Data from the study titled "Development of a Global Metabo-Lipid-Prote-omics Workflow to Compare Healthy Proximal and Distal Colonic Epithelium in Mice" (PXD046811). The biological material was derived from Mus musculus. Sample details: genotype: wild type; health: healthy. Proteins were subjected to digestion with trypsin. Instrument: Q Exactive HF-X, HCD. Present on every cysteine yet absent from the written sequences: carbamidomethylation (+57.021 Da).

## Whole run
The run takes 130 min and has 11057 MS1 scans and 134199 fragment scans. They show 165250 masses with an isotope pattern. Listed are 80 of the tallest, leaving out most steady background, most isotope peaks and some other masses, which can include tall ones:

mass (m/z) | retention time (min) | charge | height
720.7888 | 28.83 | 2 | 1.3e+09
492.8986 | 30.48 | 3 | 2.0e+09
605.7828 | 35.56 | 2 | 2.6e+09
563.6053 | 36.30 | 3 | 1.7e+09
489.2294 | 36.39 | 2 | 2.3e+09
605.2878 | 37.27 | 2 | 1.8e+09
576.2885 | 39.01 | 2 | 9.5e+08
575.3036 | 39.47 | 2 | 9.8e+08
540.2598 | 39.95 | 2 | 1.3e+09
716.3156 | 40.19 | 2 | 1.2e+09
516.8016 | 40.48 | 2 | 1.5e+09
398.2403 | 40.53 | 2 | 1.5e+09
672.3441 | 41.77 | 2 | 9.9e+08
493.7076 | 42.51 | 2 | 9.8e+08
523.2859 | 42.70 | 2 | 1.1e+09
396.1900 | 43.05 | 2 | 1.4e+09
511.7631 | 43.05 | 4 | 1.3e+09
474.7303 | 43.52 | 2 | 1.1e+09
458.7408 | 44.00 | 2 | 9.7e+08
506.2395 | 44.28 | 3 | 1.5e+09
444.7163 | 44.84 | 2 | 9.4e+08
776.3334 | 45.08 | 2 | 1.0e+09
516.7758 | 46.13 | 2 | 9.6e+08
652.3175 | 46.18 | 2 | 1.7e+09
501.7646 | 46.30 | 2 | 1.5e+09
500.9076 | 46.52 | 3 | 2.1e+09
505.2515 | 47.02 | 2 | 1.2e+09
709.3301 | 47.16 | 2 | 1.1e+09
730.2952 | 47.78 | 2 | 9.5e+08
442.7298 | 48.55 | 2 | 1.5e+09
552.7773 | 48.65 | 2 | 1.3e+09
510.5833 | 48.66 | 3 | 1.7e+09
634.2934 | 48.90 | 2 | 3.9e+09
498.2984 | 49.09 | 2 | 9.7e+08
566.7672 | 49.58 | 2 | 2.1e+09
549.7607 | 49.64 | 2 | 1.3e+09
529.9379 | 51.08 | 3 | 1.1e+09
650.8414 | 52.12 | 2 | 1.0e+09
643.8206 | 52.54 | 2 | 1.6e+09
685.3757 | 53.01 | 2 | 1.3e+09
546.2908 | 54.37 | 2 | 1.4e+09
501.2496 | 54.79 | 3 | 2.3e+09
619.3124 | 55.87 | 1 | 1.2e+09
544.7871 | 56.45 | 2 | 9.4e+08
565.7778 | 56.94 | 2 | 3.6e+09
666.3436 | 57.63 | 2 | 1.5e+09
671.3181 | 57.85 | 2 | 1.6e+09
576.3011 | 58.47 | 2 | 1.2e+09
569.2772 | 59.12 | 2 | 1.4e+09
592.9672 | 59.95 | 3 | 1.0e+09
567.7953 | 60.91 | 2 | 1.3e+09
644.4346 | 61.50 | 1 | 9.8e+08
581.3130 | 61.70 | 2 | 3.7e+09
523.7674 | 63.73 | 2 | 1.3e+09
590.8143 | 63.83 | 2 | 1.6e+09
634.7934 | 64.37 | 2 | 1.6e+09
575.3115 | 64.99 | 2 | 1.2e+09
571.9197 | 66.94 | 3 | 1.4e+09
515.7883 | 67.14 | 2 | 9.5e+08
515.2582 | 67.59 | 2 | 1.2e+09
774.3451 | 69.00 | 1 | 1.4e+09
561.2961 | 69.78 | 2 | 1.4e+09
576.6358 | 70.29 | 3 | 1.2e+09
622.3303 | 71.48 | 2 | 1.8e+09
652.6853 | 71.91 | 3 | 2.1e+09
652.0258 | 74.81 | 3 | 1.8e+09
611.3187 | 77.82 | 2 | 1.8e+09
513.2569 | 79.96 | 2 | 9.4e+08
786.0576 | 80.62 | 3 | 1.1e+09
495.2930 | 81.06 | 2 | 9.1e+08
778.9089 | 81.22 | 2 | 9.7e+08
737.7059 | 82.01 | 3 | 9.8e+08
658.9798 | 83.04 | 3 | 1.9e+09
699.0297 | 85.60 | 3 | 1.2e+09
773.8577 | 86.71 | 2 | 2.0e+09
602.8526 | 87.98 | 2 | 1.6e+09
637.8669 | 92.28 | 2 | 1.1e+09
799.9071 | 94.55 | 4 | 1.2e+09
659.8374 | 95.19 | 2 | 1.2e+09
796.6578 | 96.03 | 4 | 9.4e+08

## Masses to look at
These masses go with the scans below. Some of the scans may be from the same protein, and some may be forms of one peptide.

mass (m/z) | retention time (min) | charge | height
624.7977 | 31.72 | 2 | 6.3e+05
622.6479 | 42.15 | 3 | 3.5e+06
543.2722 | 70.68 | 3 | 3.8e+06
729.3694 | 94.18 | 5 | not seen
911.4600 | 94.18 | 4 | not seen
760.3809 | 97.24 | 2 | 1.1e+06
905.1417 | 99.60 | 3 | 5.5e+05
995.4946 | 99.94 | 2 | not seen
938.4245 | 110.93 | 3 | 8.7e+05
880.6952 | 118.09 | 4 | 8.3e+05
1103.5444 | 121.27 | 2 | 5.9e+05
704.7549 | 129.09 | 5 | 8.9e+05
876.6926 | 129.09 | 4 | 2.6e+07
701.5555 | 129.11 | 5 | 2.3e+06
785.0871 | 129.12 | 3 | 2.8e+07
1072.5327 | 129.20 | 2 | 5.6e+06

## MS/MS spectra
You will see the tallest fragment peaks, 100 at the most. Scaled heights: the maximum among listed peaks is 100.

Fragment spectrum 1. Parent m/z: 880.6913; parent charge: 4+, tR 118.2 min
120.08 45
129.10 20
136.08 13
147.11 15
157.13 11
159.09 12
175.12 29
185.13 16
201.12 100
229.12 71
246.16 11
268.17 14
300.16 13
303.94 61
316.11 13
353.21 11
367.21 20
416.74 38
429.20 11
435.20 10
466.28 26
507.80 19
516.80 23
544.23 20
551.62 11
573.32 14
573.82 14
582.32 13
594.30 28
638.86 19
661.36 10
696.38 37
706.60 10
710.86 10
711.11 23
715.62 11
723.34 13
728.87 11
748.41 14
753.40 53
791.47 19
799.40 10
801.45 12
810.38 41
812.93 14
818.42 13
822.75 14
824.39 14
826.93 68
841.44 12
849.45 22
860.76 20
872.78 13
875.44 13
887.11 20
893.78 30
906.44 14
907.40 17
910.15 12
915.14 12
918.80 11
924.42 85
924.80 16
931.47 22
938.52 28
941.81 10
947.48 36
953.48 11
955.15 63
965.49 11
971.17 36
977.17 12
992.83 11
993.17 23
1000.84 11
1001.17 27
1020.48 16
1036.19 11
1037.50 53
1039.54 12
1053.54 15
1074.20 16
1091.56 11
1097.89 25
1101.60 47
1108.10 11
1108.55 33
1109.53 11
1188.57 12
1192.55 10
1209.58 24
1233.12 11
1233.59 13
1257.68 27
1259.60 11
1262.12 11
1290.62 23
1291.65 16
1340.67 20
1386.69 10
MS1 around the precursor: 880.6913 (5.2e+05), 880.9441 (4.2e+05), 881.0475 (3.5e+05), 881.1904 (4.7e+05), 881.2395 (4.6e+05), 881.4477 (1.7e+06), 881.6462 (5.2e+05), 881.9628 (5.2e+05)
Candidate peptides: {"DLADELALVDVMEDKLKGEMM[+15.9949]DLQHGSLFLK": 0.80, "DLADELALVDVMEDKLKGEM[+15.9949]MDLQHGSLFLK": 0.10}
Protein: L-lactate dehydrogenase A chain (Ldha, P06151)
Assignments (best match): 147.11 (y(1) +K), 875.44 (y(15)^2), 1053.54 (y(18)^2 +DKL), 1233.12 (y(21)^2 +VME), 1290.62 (y(22)^2 +D), 860.76 (y(22)^3), 893.78 (y(23)^3 +V), 931.47 (y(24)^3 +L), 955.15 (y(25)^3 +A), 1074.20 (y(28)^3 +DEL), 1097.89 (y(29)^3 +A), 229.12 (b(2) +DL), 300.16 (b(3) +A), 544.23 (b(5) +DE), 841.44 (b(8) +LAL), 1108.55 (b(20)^2), 129.10 (y(1)-H2O), 1037.50 (b(10)-H2O), 201.12 (a(2)), 316.11 (internal ADE), 429.20 (internal LADE), 120.08 (imm(F))

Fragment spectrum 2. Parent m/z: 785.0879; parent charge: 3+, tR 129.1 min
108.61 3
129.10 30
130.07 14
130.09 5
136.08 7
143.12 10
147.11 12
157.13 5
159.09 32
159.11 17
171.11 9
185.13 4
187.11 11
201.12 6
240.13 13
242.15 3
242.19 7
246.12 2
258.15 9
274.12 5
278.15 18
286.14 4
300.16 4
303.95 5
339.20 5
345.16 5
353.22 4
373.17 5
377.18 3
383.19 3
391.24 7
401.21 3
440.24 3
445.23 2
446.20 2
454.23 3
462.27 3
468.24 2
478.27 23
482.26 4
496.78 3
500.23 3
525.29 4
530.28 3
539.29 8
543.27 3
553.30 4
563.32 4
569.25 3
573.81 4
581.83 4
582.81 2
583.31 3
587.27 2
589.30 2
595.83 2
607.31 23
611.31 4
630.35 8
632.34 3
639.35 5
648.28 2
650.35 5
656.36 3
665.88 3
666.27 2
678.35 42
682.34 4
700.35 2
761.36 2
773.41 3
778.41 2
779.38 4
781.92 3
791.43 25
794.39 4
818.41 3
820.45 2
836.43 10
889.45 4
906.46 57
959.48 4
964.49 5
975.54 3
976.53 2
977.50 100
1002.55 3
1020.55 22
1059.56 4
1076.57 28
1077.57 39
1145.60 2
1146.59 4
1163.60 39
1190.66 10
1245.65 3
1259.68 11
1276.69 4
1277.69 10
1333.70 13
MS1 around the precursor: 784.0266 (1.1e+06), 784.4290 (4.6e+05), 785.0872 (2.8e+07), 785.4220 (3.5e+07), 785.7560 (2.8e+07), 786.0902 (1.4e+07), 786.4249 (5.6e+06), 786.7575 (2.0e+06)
Candidate peptides: {"LKGYTSWAIGLSVADLAESIMK": 0.99}
Protein: L-lactate dehydrogenase A chain (Ldha, P06151)
Assignments: 147.11 (y(1) +K), 278.15 (y(2) +M), 391.24 (y(3) +I), 478.27 (y(4) +S), 607.31 (y(5) +E), 678.35 (y(6) +A), 791.43 (y(7) +L), 906.46 (y(8) +D), 977.50 (y(9) +A), 1076.57 (y(10) +V), 1163.60 (y(11) +S), 1276.69 (y(12) +L), 1333.70 (y(13) +G), 242.19 (b(2) +LK), 462.27 (b(4) +GY), 563.32 (b(5) +T), 650.35 (b(6) +S), 836.43 (b(7) +W), 1020.55 (b(9) +AI), 1077.57 (b(10) +G), 539.29 (b(10)^2), 1190.66 (b(11) +L), 595.83 (b(11)^2), 1277.69 (b(12) +S), 639.35 (b(12)^2), 781.92 (b(15)^2 +VAD), 129.10 (y(1)-H2O), 130.09 (y(1)-NH3), 589.30 (y(5)-H2O), 959.48 (y(9)-H2O), 632.34 (b(6)-H2O), 889.45 (b(8)-H2O), 445.23 (b(8)-H2O^2), 1002.55 (b(9)-H2O), 1059.56 (b(10)-H2O), 530.28 (b(10)-H2O^2), 1259.68 (b(12)-H2O), 630.35 (b(12)-H2O^2), 143.12 (internal IG-CO), 157.13 (internal AI-CO), 159.11 (internal SV-CO), 171.11 (internal IG), 185.13 (internal AI), 187.11 (internal SV), 201.12 (internal LS), 246.12 (internal SW-CO), 274.12 (internal SW), 286.14 (internal VAD), 300.16 (internal ADL), 345.16 (internal SWA), 373.17 (internal SVAD), 401.21 (internal LAES), 446.20 (internal TSWA), 136.08 (imm(Y)), 159.09 (imm(W))

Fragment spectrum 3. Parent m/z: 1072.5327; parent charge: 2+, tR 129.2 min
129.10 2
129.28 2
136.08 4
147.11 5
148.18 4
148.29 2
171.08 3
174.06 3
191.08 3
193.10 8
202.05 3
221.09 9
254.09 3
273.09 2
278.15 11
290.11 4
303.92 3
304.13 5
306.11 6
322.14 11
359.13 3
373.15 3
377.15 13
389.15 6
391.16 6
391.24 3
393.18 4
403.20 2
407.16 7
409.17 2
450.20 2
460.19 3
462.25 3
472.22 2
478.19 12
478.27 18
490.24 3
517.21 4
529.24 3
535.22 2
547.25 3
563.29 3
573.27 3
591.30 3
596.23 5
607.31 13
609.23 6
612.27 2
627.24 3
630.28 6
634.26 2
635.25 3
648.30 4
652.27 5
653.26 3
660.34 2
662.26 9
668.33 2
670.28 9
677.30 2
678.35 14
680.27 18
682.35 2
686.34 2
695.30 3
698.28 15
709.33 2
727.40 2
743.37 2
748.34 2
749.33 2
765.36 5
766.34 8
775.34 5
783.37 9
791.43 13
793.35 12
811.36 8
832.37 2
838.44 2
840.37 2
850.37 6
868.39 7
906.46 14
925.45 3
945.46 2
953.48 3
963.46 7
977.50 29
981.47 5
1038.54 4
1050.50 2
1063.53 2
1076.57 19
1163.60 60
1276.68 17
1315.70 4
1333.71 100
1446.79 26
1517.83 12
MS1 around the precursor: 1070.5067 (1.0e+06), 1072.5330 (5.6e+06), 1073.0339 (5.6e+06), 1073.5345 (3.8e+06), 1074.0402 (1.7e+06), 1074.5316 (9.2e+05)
Compared with scan 2, this peptide measures about 209.19 Da lighter. The peaks in common include scan 2's y(6), y(7), y(8), y(9), y(10), y(11), y(12) and y(13). Shifted by that mass: scan 2's b(9) to 811.36 (b(7) here), b(10) to 868.39 (b(8) here), b(11) to 981.47 (b(9) here).
Candidate peptides: {"GYTSW[+31.9898]AIGLSVADLAESIMK": 0.90}
Protein: L-lactate dehydrogenase A chain (Ldha, P06151)
Assignments: 147.11 (y(1) +K), 278.15 (y(2) +M), 391.24 (y(3) +I), 478.27 (y(4) +S), 607.31 (y(5) +E), 678.35 (y(6) +A), 791.43 (y(7) +L), 906.46 (y(8) +D), 977.50 (y(9) +A), 1076.57 (y(10) +V), 1163.60 (y(11) +S), 1276.68 (y(12) +L), 1333.71 (y(13) +G), 1446.79 (y(14) +I), 1517.83 (y(15) +A), 221.09 (b(2) +GY), 322.14 (b(3) +T), 409.17 (b(4) +S), 698.28 (b(6) +W[+31.9898]A), 811.36 (b(7) +I), 868.39 (b(8) +G), 981.47 (b(9) +L), 129.10 (y(1)-H2O), 660.34 (y(6)-H2O), 1315.70 (y(13)-H2O), 953.48 (y(18)-H2O^2), 304.13 (b(3)-H2O), 391.16 (b(4)-H2O), 609.23 (b(5)-H2O), 680.27 (b(6)-H2O), 793.35 (b(7)-H2O), 850.37 (b(8)-H2O), 963.46 (b(9)-H2O), 1050.50 (b(10)-H2O), 193.10 (a(2)), 783.37 (a(7)), 1063.53 (p-H2O^2), 290.11 (internal W[+31.9898]A), 306.11 (internal SW[+31.9898]), 359.13 (internal SW[+31.9898]A-H2O), 377.15 (internal SW[+31.9898]A), 389.15 (internal TSW[+31.9898]-H2O), 403.20 (internal W[+31.9898]AI), 407.16 (internal TSW[+31.9898]), 478.19 (internal TSW[+31.9898]A), 136.08 (imm(Y))

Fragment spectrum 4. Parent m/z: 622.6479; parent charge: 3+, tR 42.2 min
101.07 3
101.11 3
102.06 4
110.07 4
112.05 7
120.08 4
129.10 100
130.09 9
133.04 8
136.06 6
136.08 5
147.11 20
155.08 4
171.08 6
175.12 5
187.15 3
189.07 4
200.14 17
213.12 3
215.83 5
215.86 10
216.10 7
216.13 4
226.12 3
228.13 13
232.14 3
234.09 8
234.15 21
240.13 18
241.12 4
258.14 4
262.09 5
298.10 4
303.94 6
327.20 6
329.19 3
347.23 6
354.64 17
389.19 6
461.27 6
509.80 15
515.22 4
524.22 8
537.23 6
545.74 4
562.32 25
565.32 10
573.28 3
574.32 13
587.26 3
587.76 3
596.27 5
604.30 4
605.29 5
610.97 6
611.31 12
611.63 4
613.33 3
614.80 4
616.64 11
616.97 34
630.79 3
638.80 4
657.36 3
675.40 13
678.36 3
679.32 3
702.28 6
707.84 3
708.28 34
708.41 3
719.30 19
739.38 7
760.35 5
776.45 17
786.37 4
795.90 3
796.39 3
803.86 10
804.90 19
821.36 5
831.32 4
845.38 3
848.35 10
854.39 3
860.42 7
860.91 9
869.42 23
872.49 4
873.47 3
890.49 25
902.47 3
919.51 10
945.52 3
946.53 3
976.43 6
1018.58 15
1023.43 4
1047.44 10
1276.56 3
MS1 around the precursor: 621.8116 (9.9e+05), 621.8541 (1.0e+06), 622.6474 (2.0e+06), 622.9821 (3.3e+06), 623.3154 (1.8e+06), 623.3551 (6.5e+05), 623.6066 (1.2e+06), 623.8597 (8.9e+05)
Candidate peptides: {"KEMTNDEKNTITNLSK": 0.99}
Protein: DNA topoisomerase 1 (Top1, Q04750)
Assignments: 147.11 (y(1) +K), 234.15 (y(2) +S), 347.23 (y(3) +L), 461.27 (y(4) +N), 562.32 (y(5) +T), 675.40 (y(6) +I), 776.45 (y(7) +T), 890.49 (y(8) +N), 1018.58 (y(9) +K), 509.80 (y(9)^2), 574.32 (y(10)^2 +E), 739.38 (y(13)^2 +TND), 804.90 (y(14)^2 +M), 869.42 (y(15)^2 +E), 258.14 (b(2) +KE), 389.19 (b(3) +M), 719.30 (b(6) +TND), 848.35 (b(7) +E), 976.43 (b(8) +K), 545.74 (b(9)^2 +N), 596.27 (b(10)^2 +T), 760.35 (b(13)^2 +ITN), 860.42 (b(15)^2 +LS), 129.10 (y(1)-H2O), 130.09 (y(1)-NH3), 216.13 (y(2)-H2O), 872.49 (y(8)-H2O), 873.47 (y(8)-NH3), 565.32 (y(10)-H2O^2), 795.90 (y(14)-H2O^2), 796.39 (y(14)-NH3^2), 860.91 (y(15)-NH3^2), 240.13 (b(2)-H2O), 241.12 (b(2)-NH3), 702.28 (b(6)-NH3), 831.32 (b(7)-NH3), 537.23 (b(9)-NH3^2), 587.26 (b(10)-H2O^2), 587.76 (b(10)-NH3^2), 101.11 (a(1)), 616.64 (p-H2O^3), 616.97 (p-NH3^3), 200.14 (internal NL-CO), 216.10 (internal TN), 228.13 (internal NL), 102.06 (imm(E))

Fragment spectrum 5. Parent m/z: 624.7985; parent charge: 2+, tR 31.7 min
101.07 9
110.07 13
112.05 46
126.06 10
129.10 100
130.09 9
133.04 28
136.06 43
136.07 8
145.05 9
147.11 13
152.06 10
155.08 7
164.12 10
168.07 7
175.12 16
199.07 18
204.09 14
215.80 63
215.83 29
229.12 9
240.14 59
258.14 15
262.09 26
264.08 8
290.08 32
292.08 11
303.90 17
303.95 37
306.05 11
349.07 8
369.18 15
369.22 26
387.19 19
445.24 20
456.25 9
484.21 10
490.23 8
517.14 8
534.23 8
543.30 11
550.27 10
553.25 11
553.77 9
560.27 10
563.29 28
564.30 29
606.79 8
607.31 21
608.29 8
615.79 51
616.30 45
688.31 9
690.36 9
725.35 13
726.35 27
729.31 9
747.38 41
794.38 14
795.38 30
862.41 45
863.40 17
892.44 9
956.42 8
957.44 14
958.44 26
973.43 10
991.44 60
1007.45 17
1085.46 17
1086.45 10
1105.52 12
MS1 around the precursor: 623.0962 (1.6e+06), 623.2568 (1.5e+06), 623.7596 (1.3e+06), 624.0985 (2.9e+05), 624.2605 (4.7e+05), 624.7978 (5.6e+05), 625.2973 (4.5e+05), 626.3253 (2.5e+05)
Candidate peptides: {"EKEN[+0.9840]GFSSPPR": 0.99}
Protein: DNA topoisomerase 1 (Top1, Q04750)
Assignments: 175.12 (y(1) +R), 369.22 (y(3) +PP), 456.25 (y(4) +S), 543.30 (y(5) +S), 690.36 (y(6) +F), 747.38 (y(7) +G), 862.41 (y(8) +N[+0.9840]), 991.44 (y(9) +E), 560.27 (y(10)^2 +K), 258.14 (b(2) +EK), 387.19 (b(3) +E), 973.43 (y(9)-H2O), 240.14 (b(2)-H2O), 369.18 (b(3)-H2O), 484.21 (b(4)-H2O), 688.31 (b(6)-H2O), 615.79 (p-H2O^2)

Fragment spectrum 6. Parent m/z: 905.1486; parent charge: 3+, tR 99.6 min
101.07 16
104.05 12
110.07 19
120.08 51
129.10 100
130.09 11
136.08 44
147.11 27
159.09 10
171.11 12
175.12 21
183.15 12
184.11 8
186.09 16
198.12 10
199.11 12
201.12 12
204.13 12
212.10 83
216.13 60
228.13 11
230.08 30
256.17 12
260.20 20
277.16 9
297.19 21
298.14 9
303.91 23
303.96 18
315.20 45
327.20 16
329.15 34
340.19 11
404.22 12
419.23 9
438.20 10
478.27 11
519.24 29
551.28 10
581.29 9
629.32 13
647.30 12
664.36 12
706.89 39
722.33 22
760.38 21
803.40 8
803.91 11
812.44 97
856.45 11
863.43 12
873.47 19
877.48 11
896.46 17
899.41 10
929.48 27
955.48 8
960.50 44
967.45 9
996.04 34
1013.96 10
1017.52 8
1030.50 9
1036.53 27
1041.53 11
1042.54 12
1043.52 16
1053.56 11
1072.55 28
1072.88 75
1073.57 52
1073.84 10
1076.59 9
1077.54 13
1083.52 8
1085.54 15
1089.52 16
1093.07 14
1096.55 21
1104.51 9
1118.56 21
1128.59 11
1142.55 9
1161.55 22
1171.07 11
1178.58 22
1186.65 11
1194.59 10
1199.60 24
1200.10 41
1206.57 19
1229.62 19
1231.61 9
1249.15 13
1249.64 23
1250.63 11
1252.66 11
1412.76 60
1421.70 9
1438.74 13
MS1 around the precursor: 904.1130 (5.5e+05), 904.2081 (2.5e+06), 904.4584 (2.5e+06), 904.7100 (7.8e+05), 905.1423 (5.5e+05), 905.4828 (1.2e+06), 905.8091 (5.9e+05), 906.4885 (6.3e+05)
Candidate peptides: {"SKVYEDPALSAIFLHNNYNYILK selected as M+1": 0.90}
Protein: Exocyst complex component 7 (Exoc7, O35250)
Assignments: 147.11 (y(1) +K), 260.20 (y(2) +L), 1041.53 (y(8)), 1178.58 (y(9) +H), 1438.74 (y(11) +FL), 996.04 (y(17)^2), 1053.56 (y(18)^2 +D), 1199.60 (y(20)^2 +YE), 1249.15 (y(21)^2 +V), 216.13 (b(2) +SK), 315.20 (b(3) +V), 478.27 (b(4) +Y), 722.33 (b(6) +ED), 581.29 (b(11)^2), 129.10 (y(1)-H2O), 130.09 (y(1)-NH3), 1161.55 (y(9)-NH3), 1421.70 (y(11)-NH3), 198.12 (b(2)-H2O), 199.11 (b(2)-NH3), 297.19 (b(3)-H2O), 629.32 (b(12)-NH3^2), 419.23 (internal SAIF), 110.07 (imm(H)), 120.08 (imm(F)), 136.08 (imm(Y)), 1042.54 (y(8) 13C), 1200.10 (y(20)^2 13C)

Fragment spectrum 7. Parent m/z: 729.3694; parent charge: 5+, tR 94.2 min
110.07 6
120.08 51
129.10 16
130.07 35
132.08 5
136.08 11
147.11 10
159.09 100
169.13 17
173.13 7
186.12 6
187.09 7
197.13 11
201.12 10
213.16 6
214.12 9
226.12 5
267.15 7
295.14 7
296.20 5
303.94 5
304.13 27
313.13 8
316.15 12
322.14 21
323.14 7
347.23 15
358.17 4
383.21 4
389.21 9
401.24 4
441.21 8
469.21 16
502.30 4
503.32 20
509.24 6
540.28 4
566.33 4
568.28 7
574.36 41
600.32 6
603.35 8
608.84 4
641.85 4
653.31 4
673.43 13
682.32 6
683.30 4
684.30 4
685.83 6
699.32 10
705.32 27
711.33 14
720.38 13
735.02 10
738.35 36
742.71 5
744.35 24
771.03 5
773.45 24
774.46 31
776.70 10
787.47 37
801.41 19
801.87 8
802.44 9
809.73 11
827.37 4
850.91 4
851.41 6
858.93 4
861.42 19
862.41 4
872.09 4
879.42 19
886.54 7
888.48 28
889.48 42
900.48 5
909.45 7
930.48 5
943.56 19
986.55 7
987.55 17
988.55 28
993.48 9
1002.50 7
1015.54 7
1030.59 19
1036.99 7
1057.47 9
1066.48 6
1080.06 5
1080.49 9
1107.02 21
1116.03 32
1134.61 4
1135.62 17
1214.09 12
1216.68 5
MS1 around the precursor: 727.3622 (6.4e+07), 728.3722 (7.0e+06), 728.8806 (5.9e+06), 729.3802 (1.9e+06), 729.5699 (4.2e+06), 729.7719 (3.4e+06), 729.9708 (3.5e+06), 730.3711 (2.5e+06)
Candidate peptides: {"LGVHALSCHGW[+31.9898]VLGEHGDSSVPVWSGVNVAGVSLK": 0.30}
Protein: L-lactate dehydrogenase A chain (Ldha, P06151), if the peptide is right
Assignments: 147.11 (y(1) +K), 347.23 (y(3) +SL), 503.32 (y(5) +GV), 574.36 (y(6) +A), 673.43 (y(7) +V), 787.47 (y(8) +N), 886.54 (y(9) +V), 943.56 (y(10) +G), 1030.59 (y(11) +S), 1216.68 (y(12) +W), 608.84 (y(12)^2), 653.31 (b(18)^3), 682.32 (b(19)^3 +S), 1066.48 (b(20)^2 +S), 711.33 (b(20)^3), 1116.03 (b(21)^2 +V), 744.35 (b(21)^3), 776.70 (b(22)^3 +P), 1214.09 (b(23)^2 +V), 809.73 (b(23)^3), 129.10 (y(1)-H2O), 600.32 (y(12)-NH3^2), 1057.47 (b(20)-H2O^2), 1107.02 (b(21)-H2O^2), 296.20 (internal VPV), 358.17 (internal SGVN), 110.07 (imm(H)), 159.09 (imm(W))

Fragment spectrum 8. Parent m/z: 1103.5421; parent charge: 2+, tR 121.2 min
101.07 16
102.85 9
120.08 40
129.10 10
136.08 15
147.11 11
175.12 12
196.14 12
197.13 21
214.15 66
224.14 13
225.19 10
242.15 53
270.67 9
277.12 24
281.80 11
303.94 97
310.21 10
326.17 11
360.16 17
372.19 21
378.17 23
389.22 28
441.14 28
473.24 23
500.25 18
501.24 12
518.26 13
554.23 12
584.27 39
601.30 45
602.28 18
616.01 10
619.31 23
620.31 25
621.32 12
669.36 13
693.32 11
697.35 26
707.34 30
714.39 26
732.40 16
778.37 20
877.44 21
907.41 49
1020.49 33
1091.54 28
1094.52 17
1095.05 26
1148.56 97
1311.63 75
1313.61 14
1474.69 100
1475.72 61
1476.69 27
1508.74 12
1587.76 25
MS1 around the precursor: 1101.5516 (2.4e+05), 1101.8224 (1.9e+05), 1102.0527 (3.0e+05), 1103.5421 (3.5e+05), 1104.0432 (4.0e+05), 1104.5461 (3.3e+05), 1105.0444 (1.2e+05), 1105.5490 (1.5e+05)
Candidate peptides: {"QIFETIYYGALEASCELAK": 0.99}
Protein: Ribonucleoside-diphosphate reductase large subunit (Rrm1, P07742)
Assignments: 147.11 (y(1) +K), 620.31 (y(5)), 707.34 (y(6) +S), 778.37 (y(7) +A), 907.41 (y(8) +E), 1020.49 (y(9) +L), 1091.54 (y(10) +A), 1148.56 (y(11) +G), 1311.63 (y(12) +Y), 1474.69 (y(13) +Y), 1587.76 (y(14) +I), 242.15 (b(2) +QI), 389.22 (b(3) +F), 518.26 (b(4) +E), 619.31 (b(5) +T), 732.40 (b(6) +I), 129.10 (y(1)-H2O), 224.14 (b(2)-H2O), 372.19 (b(3)-NH3), 500.25 (b(4)-H2O), 501.24 (b(4)-NH3), 601.30 (b(5)-H2O), 602.28 (b(5)-NH3), 714.39 (b(6)-H2O), 877.44 (b(7)-H2O), 101.07 (a(1)), 214.15 (a(2)), 1094.52 (p-H2O^2), 1095.05 (p-NH3^2), 277.12 (internal FE), 360.16 (internal FET-H2O), 378.17 (internal FET), 120.08 (imm(F)), 136.08 (imm(Y))

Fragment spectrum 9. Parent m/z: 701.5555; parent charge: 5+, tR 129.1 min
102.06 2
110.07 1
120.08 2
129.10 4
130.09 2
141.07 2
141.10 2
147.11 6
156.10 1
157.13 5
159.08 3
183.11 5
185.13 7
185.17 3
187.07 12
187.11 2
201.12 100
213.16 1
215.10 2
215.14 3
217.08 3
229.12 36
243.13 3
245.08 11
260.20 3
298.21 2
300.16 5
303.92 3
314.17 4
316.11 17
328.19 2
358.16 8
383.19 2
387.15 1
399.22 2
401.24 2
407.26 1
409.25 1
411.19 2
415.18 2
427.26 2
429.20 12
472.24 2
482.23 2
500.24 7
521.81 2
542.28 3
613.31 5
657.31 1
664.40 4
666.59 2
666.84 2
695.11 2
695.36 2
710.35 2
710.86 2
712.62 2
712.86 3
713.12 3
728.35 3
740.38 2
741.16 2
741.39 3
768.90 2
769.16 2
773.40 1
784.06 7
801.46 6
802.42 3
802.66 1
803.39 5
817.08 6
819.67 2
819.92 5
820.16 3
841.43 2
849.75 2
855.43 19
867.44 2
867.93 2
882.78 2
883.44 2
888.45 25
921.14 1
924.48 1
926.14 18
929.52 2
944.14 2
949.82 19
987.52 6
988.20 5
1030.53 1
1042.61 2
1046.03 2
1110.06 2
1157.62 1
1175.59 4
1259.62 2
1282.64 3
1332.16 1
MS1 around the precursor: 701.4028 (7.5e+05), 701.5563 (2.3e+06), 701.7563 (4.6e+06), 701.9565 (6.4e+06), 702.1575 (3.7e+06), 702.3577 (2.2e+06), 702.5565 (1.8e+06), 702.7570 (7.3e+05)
Candidate peptides: {"DLADELALVDVMEDKLKGEMMDLQHGSLFLK": 0.99}
Protein: L-lactate dehydrogenase A chain (Ldha, P06151)
Assignments: 147.11 (y(1) +K), 260.20 (y(2) +L), 407.26 (y(3) +F), 664.40 (y(6) +GSL), 801.46 (y(7) +H), 401.24 (y(7)^2), 929.52 (y(8) +Q), 1042.61 (y(9) +L), 521.81 (y(9)^2), 1157.62 (y(10) +D), 710.35 (y(12)^2 +MM), 803.39 (y(14)^2 +GE), 867.44 (y(15)^2 +K), 1110.06 (y(19)^2), 740.38 (y(19)^3), 1175.59 (y(20)^2 +M), 784.06 (y(20)^3), 817.08 (y(21)^3 +V), 1282.64 (y(22)^2 +D), 855.43 (y(22)^3), 1332.16 (y(23)^2 +V), 888.45 (y(23)^3), 926.14 (y(24)^3 +L), 949.82 (y(25)^3 +A), 987.52 (y(26)^3 +L), 1030.53 (y(27)^3 +E), 229.12 (b(2) +DL), 300.16 (b(3) +A), 415.18 (b(4) +D), 657.31 (b(6) +EL), 728.35 (b(7) +A), 841.43 (b(8) +L), 129.10 (y(1)-H2O), 130.09 (y(1)-NH3), 201.12 (a(2)), 157.13 (internal LA-CO), 159.08 (internal AD-CO), 185.13 (internal LA), 185.17 (internal LV-CO), 187.07 (internal AD), 187.11 (internal VD-CO), 213.16 (internal LV), 215.10 (internal VD), 215.14 (internal EL-CO), 217.08 (internal DE-CO), 243.13 (internal EL), 245.08 (internal DE), 298.21 (internal LAL), 314.17 (internal ELA), 316.11 (internal ADE), 328.19 (internal LVD), 358.16 (internal DEL), 399.22 (internal ALVD), 427.26 (internal ELAL), 429.20 (internal LADE), 102.06 (imm(E)), 110.07 (imm(H)), 120.08 (imm(F))

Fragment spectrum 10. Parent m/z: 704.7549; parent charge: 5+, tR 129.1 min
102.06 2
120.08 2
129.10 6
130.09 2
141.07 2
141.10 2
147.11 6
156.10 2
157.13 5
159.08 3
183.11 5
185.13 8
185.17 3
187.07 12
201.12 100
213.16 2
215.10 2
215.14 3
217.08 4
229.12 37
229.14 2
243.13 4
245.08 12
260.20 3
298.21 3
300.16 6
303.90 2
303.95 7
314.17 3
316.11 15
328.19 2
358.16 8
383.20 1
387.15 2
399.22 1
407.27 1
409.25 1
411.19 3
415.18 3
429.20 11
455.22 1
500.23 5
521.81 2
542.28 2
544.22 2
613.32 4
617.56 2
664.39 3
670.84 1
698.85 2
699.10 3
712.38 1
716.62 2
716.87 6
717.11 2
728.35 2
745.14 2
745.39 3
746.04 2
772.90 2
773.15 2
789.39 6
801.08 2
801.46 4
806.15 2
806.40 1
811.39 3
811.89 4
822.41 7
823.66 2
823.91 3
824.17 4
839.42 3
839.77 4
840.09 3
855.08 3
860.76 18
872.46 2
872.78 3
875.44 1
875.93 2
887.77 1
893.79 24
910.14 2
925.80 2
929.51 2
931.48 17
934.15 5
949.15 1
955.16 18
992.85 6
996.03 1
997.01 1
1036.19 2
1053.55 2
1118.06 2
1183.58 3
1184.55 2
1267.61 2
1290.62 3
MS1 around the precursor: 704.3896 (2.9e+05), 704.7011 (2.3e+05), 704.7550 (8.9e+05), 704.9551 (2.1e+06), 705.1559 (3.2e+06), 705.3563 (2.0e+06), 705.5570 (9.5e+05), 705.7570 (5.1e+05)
Relative to scan 9, the neutral mass is about 16.00 Da heavier. The peaks in common include that scan's b(7), y(1), y(2), y(3), y(6), y(7), y(8) and y(9)^2. Shifted by that mass, divided by the ion's charge: that scan's y(14)^2 to 811.39, y(15)^2 to 875.44, y(19)^2 to 1118.06, y(20)^2 to 1183.58, y(20)^3 to 789.39.
Candidate peptides: {"DLADELALVDVMEDKLKGEMM[+15.9949]DLQHGSLFLK": 0.50, "DLADELALVDVMEDKLKGEM[+15.9949]MDLQHGSLFLK": 0.45}
Protein: L-lactate dehydrogenase A chain (Ldha, P06151)
Assignments (best match): 147.11 (y(1) +K), 260.20 (y(2) +L), 407.27 (y(3) +F), 664.39 (y(6) +GSL), 801.46 (y(7) +H), 929.51 (y(8) +Q), 521.81 (y(9)^2 +L), 811.39 (y(14)^2), 875.44 (y(15)^2 +K), 996.03 (y(17)^2 +KL), 1053.55 (y(18)^2 +D), 1118.06 (y(19)^2 +E), 1183.58 (y(20)^2 +M), 789.39 (y(20)^3), 822.41 (y(21)^3 +V), 1290.62 (y(22)^2 +D), 860.76 (y(22)^3), 893.79 (y(23)^3 +V), 931.48 (y(24)^3 +L), 955.16 (y(25)^3 +A), 992.85 (y(26)^3 +L), 229.12 (b(2) +DL), 300.16 (b(3) +A), 415.18 (b(4) +D), 544.22 (b(5) +E), 728.35 (b(7) +LA), 129.10 (y(1)-H2O), 130.09 (y(1)-NH3), 1267.61 (b(12)-H2O), 201.12 (a(2)), 157.13 (internal LA-CO), 159.08 (internal AD-CO), 185.13 (internal LA), 185.17 (internal LV-CO), 187.07 (internal AD), 213.16 (internal LV), 215.10 (internal VD), 215.14 (internal EL-CO), 217.08 (internal DE-CO), 243.13 (internal EL), 245.08 (internal DE), 298.21 (internal LAL), 314.17 (internal ELA), 316.11 (internal ADE), 328.19 (internal LVD), 358.16 (internal DEL), 399.22 (internal ALVD), 429.20 (internal LADE), 102.06 (imm(E)), 120.08 (imm(F)), 811.89 (y(14)^2 13C), 875.93 (y(15)^2 13C)

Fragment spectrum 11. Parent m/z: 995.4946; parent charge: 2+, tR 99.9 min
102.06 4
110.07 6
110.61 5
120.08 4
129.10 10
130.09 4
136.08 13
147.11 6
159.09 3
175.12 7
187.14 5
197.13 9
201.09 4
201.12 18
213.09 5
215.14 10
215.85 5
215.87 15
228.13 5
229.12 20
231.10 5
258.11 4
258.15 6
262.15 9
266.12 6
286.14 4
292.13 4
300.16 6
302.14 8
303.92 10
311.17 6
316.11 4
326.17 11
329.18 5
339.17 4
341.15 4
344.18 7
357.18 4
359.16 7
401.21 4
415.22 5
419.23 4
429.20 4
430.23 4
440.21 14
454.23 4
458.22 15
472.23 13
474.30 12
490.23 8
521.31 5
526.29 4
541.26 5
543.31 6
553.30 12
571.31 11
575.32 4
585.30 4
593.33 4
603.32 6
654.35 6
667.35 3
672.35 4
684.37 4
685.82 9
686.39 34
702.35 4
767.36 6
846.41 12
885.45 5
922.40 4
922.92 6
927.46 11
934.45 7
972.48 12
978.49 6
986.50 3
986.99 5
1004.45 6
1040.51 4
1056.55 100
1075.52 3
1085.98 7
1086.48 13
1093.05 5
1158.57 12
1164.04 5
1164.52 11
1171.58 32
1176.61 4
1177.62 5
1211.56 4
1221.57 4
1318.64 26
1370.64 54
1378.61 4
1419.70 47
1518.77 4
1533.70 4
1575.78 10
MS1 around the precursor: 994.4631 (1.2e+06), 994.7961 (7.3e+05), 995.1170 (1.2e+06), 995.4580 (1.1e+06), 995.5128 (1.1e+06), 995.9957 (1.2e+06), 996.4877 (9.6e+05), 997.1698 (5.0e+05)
Candidate peptides: {"ITEAGVTFDPLCPDLVSR": 0.90}
Protein: Protein-glucosylgalactosylhydroxylysine glucosidase (Pgghg, Q8BP56)
Assignments: 175.12 (y(1) +R), 262.15 (y(2) +S), 474.30 (y(4) +LV), 686.39 (y(6) +PD), 846.41 (y(7) +C), 1056.55 (y(9) +PL), 1171.58 (y(10) +D), 1318.64 (y(11) +F), 1419.70 (y(12) +T), 1518.77 (y(13) +V), 1575.78 (y(14) +G), 215.14 (b(2) +IT), 344.18 (b(3) +E), 415.22 (b(4) +A), 571.31 (b(6) +GV), 672.35 (b(7) +T), 934.45 (b(9) +FD), 197.13 (b(2)-H2O), 326.17 (b(3)-H2O), 454.23 (b(5)-H2O), 553.30 (b(6)-H2O), 654.35 (b(7)-H2O), 187.14 (a(2)), 543.31 (a(6)), 986.50 (p-H2O^2), 986.99 (p-NH3^2), 201.09 (internal EA), 213.09 (internal DP), 228.13 (internal AGV), 229.12 (internal DL), 231.10 (internal TE), 258.15 (internal GVT), 302.14 (internal TEA), 329.18 (internal AGVT), 357.18 (internal EAGV), 359.16 (internal TEAG), 102.06 (imm(E)), 120.08 (imm(F))
Apparently also in the isolation window: LSLGSYPDWSSNYFQVK/2 at m/z 995.98, with 147.11 (y(1)), 201.12 (b(2)), 684.37 (y(5)), 885.45 (y(7)), 972.48 (y(8)), 1370.64 (y(11)), 1533.70 (y(12))

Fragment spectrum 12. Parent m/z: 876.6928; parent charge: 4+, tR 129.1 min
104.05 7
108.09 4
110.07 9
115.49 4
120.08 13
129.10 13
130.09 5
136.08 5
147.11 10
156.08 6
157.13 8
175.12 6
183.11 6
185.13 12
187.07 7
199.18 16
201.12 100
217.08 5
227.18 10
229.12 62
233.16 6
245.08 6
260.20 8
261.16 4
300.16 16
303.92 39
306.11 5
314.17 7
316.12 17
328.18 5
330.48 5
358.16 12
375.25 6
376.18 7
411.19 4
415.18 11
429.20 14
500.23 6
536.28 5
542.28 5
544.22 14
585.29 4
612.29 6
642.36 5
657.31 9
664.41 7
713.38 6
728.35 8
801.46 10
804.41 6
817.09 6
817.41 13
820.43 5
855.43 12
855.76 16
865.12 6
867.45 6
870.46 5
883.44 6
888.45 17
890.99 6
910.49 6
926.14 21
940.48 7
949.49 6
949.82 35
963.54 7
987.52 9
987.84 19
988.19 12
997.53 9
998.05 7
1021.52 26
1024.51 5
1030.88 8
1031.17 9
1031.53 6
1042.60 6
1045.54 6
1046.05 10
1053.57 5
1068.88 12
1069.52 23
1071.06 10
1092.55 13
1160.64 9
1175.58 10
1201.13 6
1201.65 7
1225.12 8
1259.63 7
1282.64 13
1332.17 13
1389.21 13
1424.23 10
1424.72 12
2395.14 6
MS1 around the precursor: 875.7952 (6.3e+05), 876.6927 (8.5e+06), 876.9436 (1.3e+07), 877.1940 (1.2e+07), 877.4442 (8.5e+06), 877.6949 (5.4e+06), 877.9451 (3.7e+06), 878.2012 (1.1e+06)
Same neutral mass as scan 9, in a different charge state and at about the same time. The peaks in common include that scan's y(21)^3, y(22)^2, y(22)^3, y(23)^2, y(23)^3, y(24)^3, y(25)^3 and y(26)^3.
Candidate peptides: {"DLADELALVDVMEDKLKGEMMDLQHGSLFLK": 0.99}
Protein: L-lactate dehydrogenase A chain (Ldha, P06151)
Assignments: 147.11 (y(1) +K), 260.20 (y(2) +L), 664.41 (y(6)), 801.46 (y(7) +H), 1042.60 (y(9) +LQ), 867.45 (y(15)^2), 1045.54 (y(18)^2 +DKL), 1175.58 (y(20)^2 +ME), 1225.12 (y(21)^2 +V), 817.09 (y(21)^3), 1282.64 (y(22)^2 +D), 855.43 (y(22)^3), 1332.17 (y(23)^2 +V), 888.45 (y(23)^3), 926.14 (y(24)^3 +L), 1424.23 (y(25)^2 +A), 949.82 (y(25)^3), 987.52 (y(26)^3 +L), 1068.88 (y(28)^3 +DE), 1092.55 (y(29)^3 +A), 229.12 (b(2) +DL), 300.16 (b(3) +A), 415.18 (b(4) +D), 544.22 (b(5) +E), 657.31 (b(6) +L), 728.35 (b(7) +A), 129.10 (y(1)-H2O), 130.09 (y(1)-NH3), 201.12 (a(2)), 157.13 (internal LA-CO), 185.13 (internal LA), 187.07 (internal AD), 217.08 (internal DE-CO), 233.16 (internal LF-CO), 245.08 (internal DE), 261.16 (internal LF), 314.17 (internal ELA), 316.12 (internal ADE), 358.16 (internal DEL), 429.20 (internal LADE), 104.05 (imm(M)), 110.07 (imm(H)), 120.08 (imm(F))

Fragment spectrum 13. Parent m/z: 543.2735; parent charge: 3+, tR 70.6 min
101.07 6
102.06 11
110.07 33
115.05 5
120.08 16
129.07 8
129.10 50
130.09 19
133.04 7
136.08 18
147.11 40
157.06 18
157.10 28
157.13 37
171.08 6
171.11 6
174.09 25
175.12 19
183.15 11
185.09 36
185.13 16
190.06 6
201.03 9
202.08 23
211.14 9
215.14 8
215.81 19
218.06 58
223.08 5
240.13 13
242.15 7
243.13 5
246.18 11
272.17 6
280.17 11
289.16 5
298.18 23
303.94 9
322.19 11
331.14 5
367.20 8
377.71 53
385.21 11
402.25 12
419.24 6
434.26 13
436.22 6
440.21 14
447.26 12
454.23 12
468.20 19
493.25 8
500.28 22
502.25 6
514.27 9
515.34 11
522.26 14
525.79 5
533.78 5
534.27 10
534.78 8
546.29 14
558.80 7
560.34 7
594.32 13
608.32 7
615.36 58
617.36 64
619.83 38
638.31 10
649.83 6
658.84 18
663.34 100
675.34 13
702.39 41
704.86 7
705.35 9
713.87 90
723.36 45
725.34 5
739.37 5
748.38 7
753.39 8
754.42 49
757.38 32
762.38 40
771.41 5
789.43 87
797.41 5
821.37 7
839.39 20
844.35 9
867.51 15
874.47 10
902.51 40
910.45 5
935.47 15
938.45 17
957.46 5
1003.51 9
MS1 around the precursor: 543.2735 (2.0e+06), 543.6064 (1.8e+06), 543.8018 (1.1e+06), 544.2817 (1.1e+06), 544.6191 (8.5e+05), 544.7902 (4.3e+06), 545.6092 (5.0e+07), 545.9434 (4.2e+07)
Candidate peptides: {"NSTSFRPYCLLNR": 0.99}
Protein: Gasdermin-D (Gsdmd, Q9D8T2)
Assignments: 175.12 (y(1) +R), 289.16 (y(2) +N), 402.25 (y(3) +L), 935.47 (y(7)), 546.29 (y(8)^2 +R), 619.83 (y(9)^2 +F), 663.34 (y(10)^2 +S), 713.87 (y(11)^2 +T), 757.38 (y(12)^2 +S), 202.08 (b(2) +NS), 704.86 (y(11)-H2O^2), 705.35 (y(11)-NH3^2), 748.38 (y(12)-H2O^2), 174.09 (a(2)), 120.08 (imm(F)), 133.04 (imm(C(cam))), 136.08 (imm(Y))

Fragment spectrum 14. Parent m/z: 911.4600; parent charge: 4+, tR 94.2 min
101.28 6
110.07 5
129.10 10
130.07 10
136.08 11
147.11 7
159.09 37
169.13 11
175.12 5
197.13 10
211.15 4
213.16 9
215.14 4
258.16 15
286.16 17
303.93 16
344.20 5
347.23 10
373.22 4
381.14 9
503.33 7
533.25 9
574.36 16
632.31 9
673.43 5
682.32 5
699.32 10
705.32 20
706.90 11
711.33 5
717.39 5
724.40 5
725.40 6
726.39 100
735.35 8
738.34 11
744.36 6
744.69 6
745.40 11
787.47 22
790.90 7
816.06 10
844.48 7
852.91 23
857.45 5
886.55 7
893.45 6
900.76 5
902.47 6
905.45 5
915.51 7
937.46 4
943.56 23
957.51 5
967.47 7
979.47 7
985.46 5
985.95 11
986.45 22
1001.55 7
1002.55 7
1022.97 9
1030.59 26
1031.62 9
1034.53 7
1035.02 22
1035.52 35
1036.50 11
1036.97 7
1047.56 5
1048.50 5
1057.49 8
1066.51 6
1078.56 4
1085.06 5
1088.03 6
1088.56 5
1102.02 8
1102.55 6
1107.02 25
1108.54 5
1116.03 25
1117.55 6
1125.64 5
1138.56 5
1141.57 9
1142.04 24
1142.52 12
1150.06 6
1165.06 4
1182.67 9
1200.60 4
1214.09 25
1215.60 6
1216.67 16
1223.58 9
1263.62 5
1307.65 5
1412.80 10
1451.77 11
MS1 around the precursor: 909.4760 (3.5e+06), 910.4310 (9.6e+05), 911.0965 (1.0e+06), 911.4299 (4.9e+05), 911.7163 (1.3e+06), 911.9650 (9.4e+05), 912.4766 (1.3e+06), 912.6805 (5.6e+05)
Candidate peptides: {"LGVHALSCHGW[+31.9898]VLGEHGDSSVPVWSGVNVAGVSLK": 0.30}
Protein: L-lactate dehydrogenase A chain (Ldha, P06151), if the peptide is right
Assignments: 147.11 (y(1) +K), 347.23 (y(3) +SL), 503.33 (y(5) +GV), 574.36 (y(6) +A), 673.43 (y(7) +V), 787.47 (y(8) +N), 886.55 (y(9) +V), 943.56 (y(10) +G), 1030.59 (y(11) +S), 1216.67 (y(12) +W), 1412.80 (y(14) +PV), 706.90 (y(14)^2), 893.45 (b(16)^2), 979.47 (b(18)^2 +GD), 1022.97 (b(19)^2 +S), 682.32 (b(19)^3), 1066.51 (b(20)^2 +S), 711.33 (b(20)^3), 1116.03 (b(21)^2 +V), 744.36 (b(21)^3), 1214.09 (b(23)^2 +PV), 900.76 (b(25)^3 +WS), 129.10 (y(1)-H2O), 215.14 (y(4)-NH3^2), 1057.49 (b(20)-H2O^2), 1107.02 (b(21)-H2O^2), 110.07 (imm(H)), 159.09 (imm(W))

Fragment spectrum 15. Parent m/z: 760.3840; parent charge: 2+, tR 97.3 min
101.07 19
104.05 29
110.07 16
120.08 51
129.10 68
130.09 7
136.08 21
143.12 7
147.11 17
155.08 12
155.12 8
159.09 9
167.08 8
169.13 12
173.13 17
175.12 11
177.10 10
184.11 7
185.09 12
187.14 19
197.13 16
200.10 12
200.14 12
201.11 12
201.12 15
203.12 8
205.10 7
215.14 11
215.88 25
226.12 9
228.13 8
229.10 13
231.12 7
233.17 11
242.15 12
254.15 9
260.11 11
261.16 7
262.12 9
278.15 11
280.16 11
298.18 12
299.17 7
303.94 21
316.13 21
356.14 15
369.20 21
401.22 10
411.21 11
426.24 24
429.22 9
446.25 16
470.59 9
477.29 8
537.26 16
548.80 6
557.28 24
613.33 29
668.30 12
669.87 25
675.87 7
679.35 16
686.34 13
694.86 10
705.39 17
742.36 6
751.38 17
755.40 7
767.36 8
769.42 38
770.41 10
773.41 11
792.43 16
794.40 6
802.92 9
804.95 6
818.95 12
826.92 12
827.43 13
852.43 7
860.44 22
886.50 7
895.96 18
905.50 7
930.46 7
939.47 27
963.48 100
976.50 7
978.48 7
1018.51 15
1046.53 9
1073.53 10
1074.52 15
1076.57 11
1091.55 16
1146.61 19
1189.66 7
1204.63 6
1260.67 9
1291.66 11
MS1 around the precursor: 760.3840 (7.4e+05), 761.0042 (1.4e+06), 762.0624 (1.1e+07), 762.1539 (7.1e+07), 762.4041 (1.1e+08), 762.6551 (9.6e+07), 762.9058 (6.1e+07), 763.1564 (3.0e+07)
Candidate peptides: {"MPSLQPVVMCVMK": 0.90}
Protein: Negative elongation factor B (Nelfb, Q8C4Y3)
Assignments: 147.11 (y(1) +K), 278.15 (y(2) +M), 537.26 (y(4) +CV), 668.30 (y(5) +M), 767.36 (y(6) +V), 963.48 (y(8) +PV), 1091.55 (y(9) +Q), 1204.63 (y(10) +L), 1291.66 (y(11) +S), 694.86 (y(12)^2 +P), 229.10 (b(2) +MP), 316.13 (b(3) +S), 429.22 (b(4) +L), 557.28 (b(5) +Q), 129.10 (y(1)-H2O), 130.09 (y(1)-NH3), 1074.52 (y(9)-NH3), 686.34 (y(12)-NH3^2), 411.21 (b(4)-H2O), 201.11 (a(2)), 401.22 (a(4)), 751.38 (p-H2O^2), 280.16 (internal PSL-H2O), 298.18 (internal PSL), 426.24 (internal PSLQ), 101.07 (imm(Q)), 104.05 (imm(M))

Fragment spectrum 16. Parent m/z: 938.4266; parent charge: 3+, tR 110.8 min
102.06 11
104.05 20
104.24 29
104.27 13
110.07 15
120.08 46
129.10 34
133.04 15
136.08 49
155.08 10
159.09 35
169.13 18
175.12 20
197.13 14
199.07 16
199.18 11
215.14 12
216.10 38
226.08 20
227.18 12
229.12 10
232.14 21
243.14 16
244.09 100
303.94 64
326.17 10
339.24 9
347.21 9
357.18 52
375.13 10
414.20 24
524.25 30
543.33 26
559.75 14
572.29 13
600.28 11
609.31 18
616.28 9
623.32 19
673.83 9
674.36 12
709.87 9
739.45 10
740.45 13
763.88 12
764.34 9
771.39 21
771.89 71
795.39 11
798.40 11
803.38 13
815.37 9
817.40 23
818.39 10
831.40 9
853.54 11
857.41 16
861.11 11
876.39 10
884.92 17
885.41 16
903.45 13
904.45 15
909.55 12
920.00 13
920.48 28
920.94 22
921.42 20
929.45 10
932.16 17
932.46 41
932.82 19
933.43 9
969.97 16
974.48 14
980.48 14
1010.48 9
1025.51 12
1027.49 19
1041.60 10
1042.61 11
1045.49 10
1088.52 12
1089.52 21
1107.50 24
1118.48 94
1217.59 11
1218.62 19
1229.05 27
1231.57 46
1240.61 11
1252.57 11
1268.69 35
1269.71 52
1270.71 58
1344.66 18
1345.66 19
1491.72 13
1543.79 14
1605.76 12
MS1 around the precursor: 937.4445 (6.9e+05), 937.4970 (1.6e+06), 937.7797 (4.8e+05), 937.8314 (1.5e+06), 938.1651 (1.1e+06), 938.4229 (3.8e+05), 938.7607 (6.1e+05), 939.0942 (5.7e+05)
Candidate peptides: {"NELGWCDVAYNFLIGEDGHVYEGR": 0.99}
Protein: Peptidoglycan recognition protein 1 (Pglyrp1, O88593)
Assignments: 175.12 (y(1) +R), 232.14 (y(2) +G), 524.25 (y(4) +YE), 623.32 (y(5) +V), 817.40 (y(7) +GH), 1118.48 (y(10) +GED), 559.75 (y(10)^2), 1231.57 (y(11) +I), 616.28 (y(11)^2), 1344.66 (y(12) +L), 1491.72 (y(13) +F), 1605.76 (y(14) +N), 803.38 (y(14)^2), 884.92 (y(15)^2 +Y), 969.97 (y(17)^2 +VA), 1027.49 (y(18)^2 +D), 1107.50 (y(19)^2 +C), 1229.05 (y(21)^2 +GW), 244.09 (b(2) +NE), 357.18 (b(3) +L), 414.20 (b(4) +G), 600.28 (b(5) +W), 226.08 (b(2)-H2O), 216.10 (a(2)), 572.29 (a(5)), 375.13 (internal CDV), 102.06 (imm(E)), 110.07 (imm(H)), 120.08 (imm(F)), 133.04 (imm(C(cam))), 136.08 (imm(Y)), 159.09 (imm(W))
Apparently also in the isolation window: GRDLAILLGMLDPVEKDANNMPVTAR/3 at m/z 937.16, with 347.21 (y(3)), 543.33 (y(5)), 739.45 (b(7)), 909.55 (b(9)), 1088.52 (y(10)), 1345.66 (y(12))

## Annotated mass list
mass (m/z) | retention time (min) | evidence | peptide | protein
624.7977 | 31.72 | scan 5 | EKEN[+0.9840]GFSSPPR | Top1
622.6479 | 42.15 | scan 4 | KEMTNDEKNTITNLSK | Top1
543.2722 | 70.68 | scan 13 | NSTSFRPYCLLNR | Gsdmd
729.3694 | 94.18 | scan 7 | LGVHALSCHGW[+31.9898]VLGEHGDSSVPVWSGVNVAGVSLK (only a guess) | Ldha, if the peptide is right
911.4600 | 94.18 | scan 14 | LGVHALSCHGW[+31.9898]VLGEHGDSSVPVWSGVNVAGVSLK (only a guess) | Ldha, if the peptide is right
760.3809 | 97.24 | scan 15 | MPSLQPVVMCVMK | Nelfb
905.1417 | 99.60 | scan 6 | SKVYEDPALSAIFLHNNYNYILK selected as M+1 | Exoc7
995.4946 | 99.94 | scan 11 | ITEAGVTFDPLCPDLVSR | Pgghg
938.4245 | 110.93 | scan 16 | NELGWCDVAYNFLIGEDGHVYEGR | Pglyrp1
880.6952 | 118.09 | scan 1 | DLADELALVDVMEDKLKGEMM[+15.9949]DLQHGSLFLK (site uncertain) | Ldha
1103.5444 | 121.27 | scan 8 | QIFETIYYGALEASCELAK | Rrm1
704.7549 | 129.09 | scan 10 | DLADELALVDVMEDKLKGEMM[+15.9949]DLQHGSLFLK (site uncertain) | Ldha
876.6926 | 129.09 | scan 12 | DLADELALVDVMEDKLKGEMMDLQHGSLFLK | Ldha
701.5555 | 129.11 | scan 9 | DLADELALVDVMEDKLKGEMMDLQHGSLFLK | Ldha
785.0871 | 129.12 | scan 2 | LKGYTSWAIGLSVADLAESIMK | Ldha
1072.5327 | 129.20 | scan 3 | GYTSW[+31.9898]AIGLSVADLAESIMK | Ldha

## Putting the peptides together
- Scans 1, 2, 3, 9, 10 and 12: 3 peptides of L-lactate dehydrogenase A chain (Ldha, P06151). These scans cover residues 43-73 and 244-265 of its 332 residues. Scans 7 and 14 may belong here too.
- Scans 4 and 5: 2 peptides of DNA topoisomerase 1 (Top1, Q04750). These scans cover residues 107-117 and 286-301 of its 767 residues.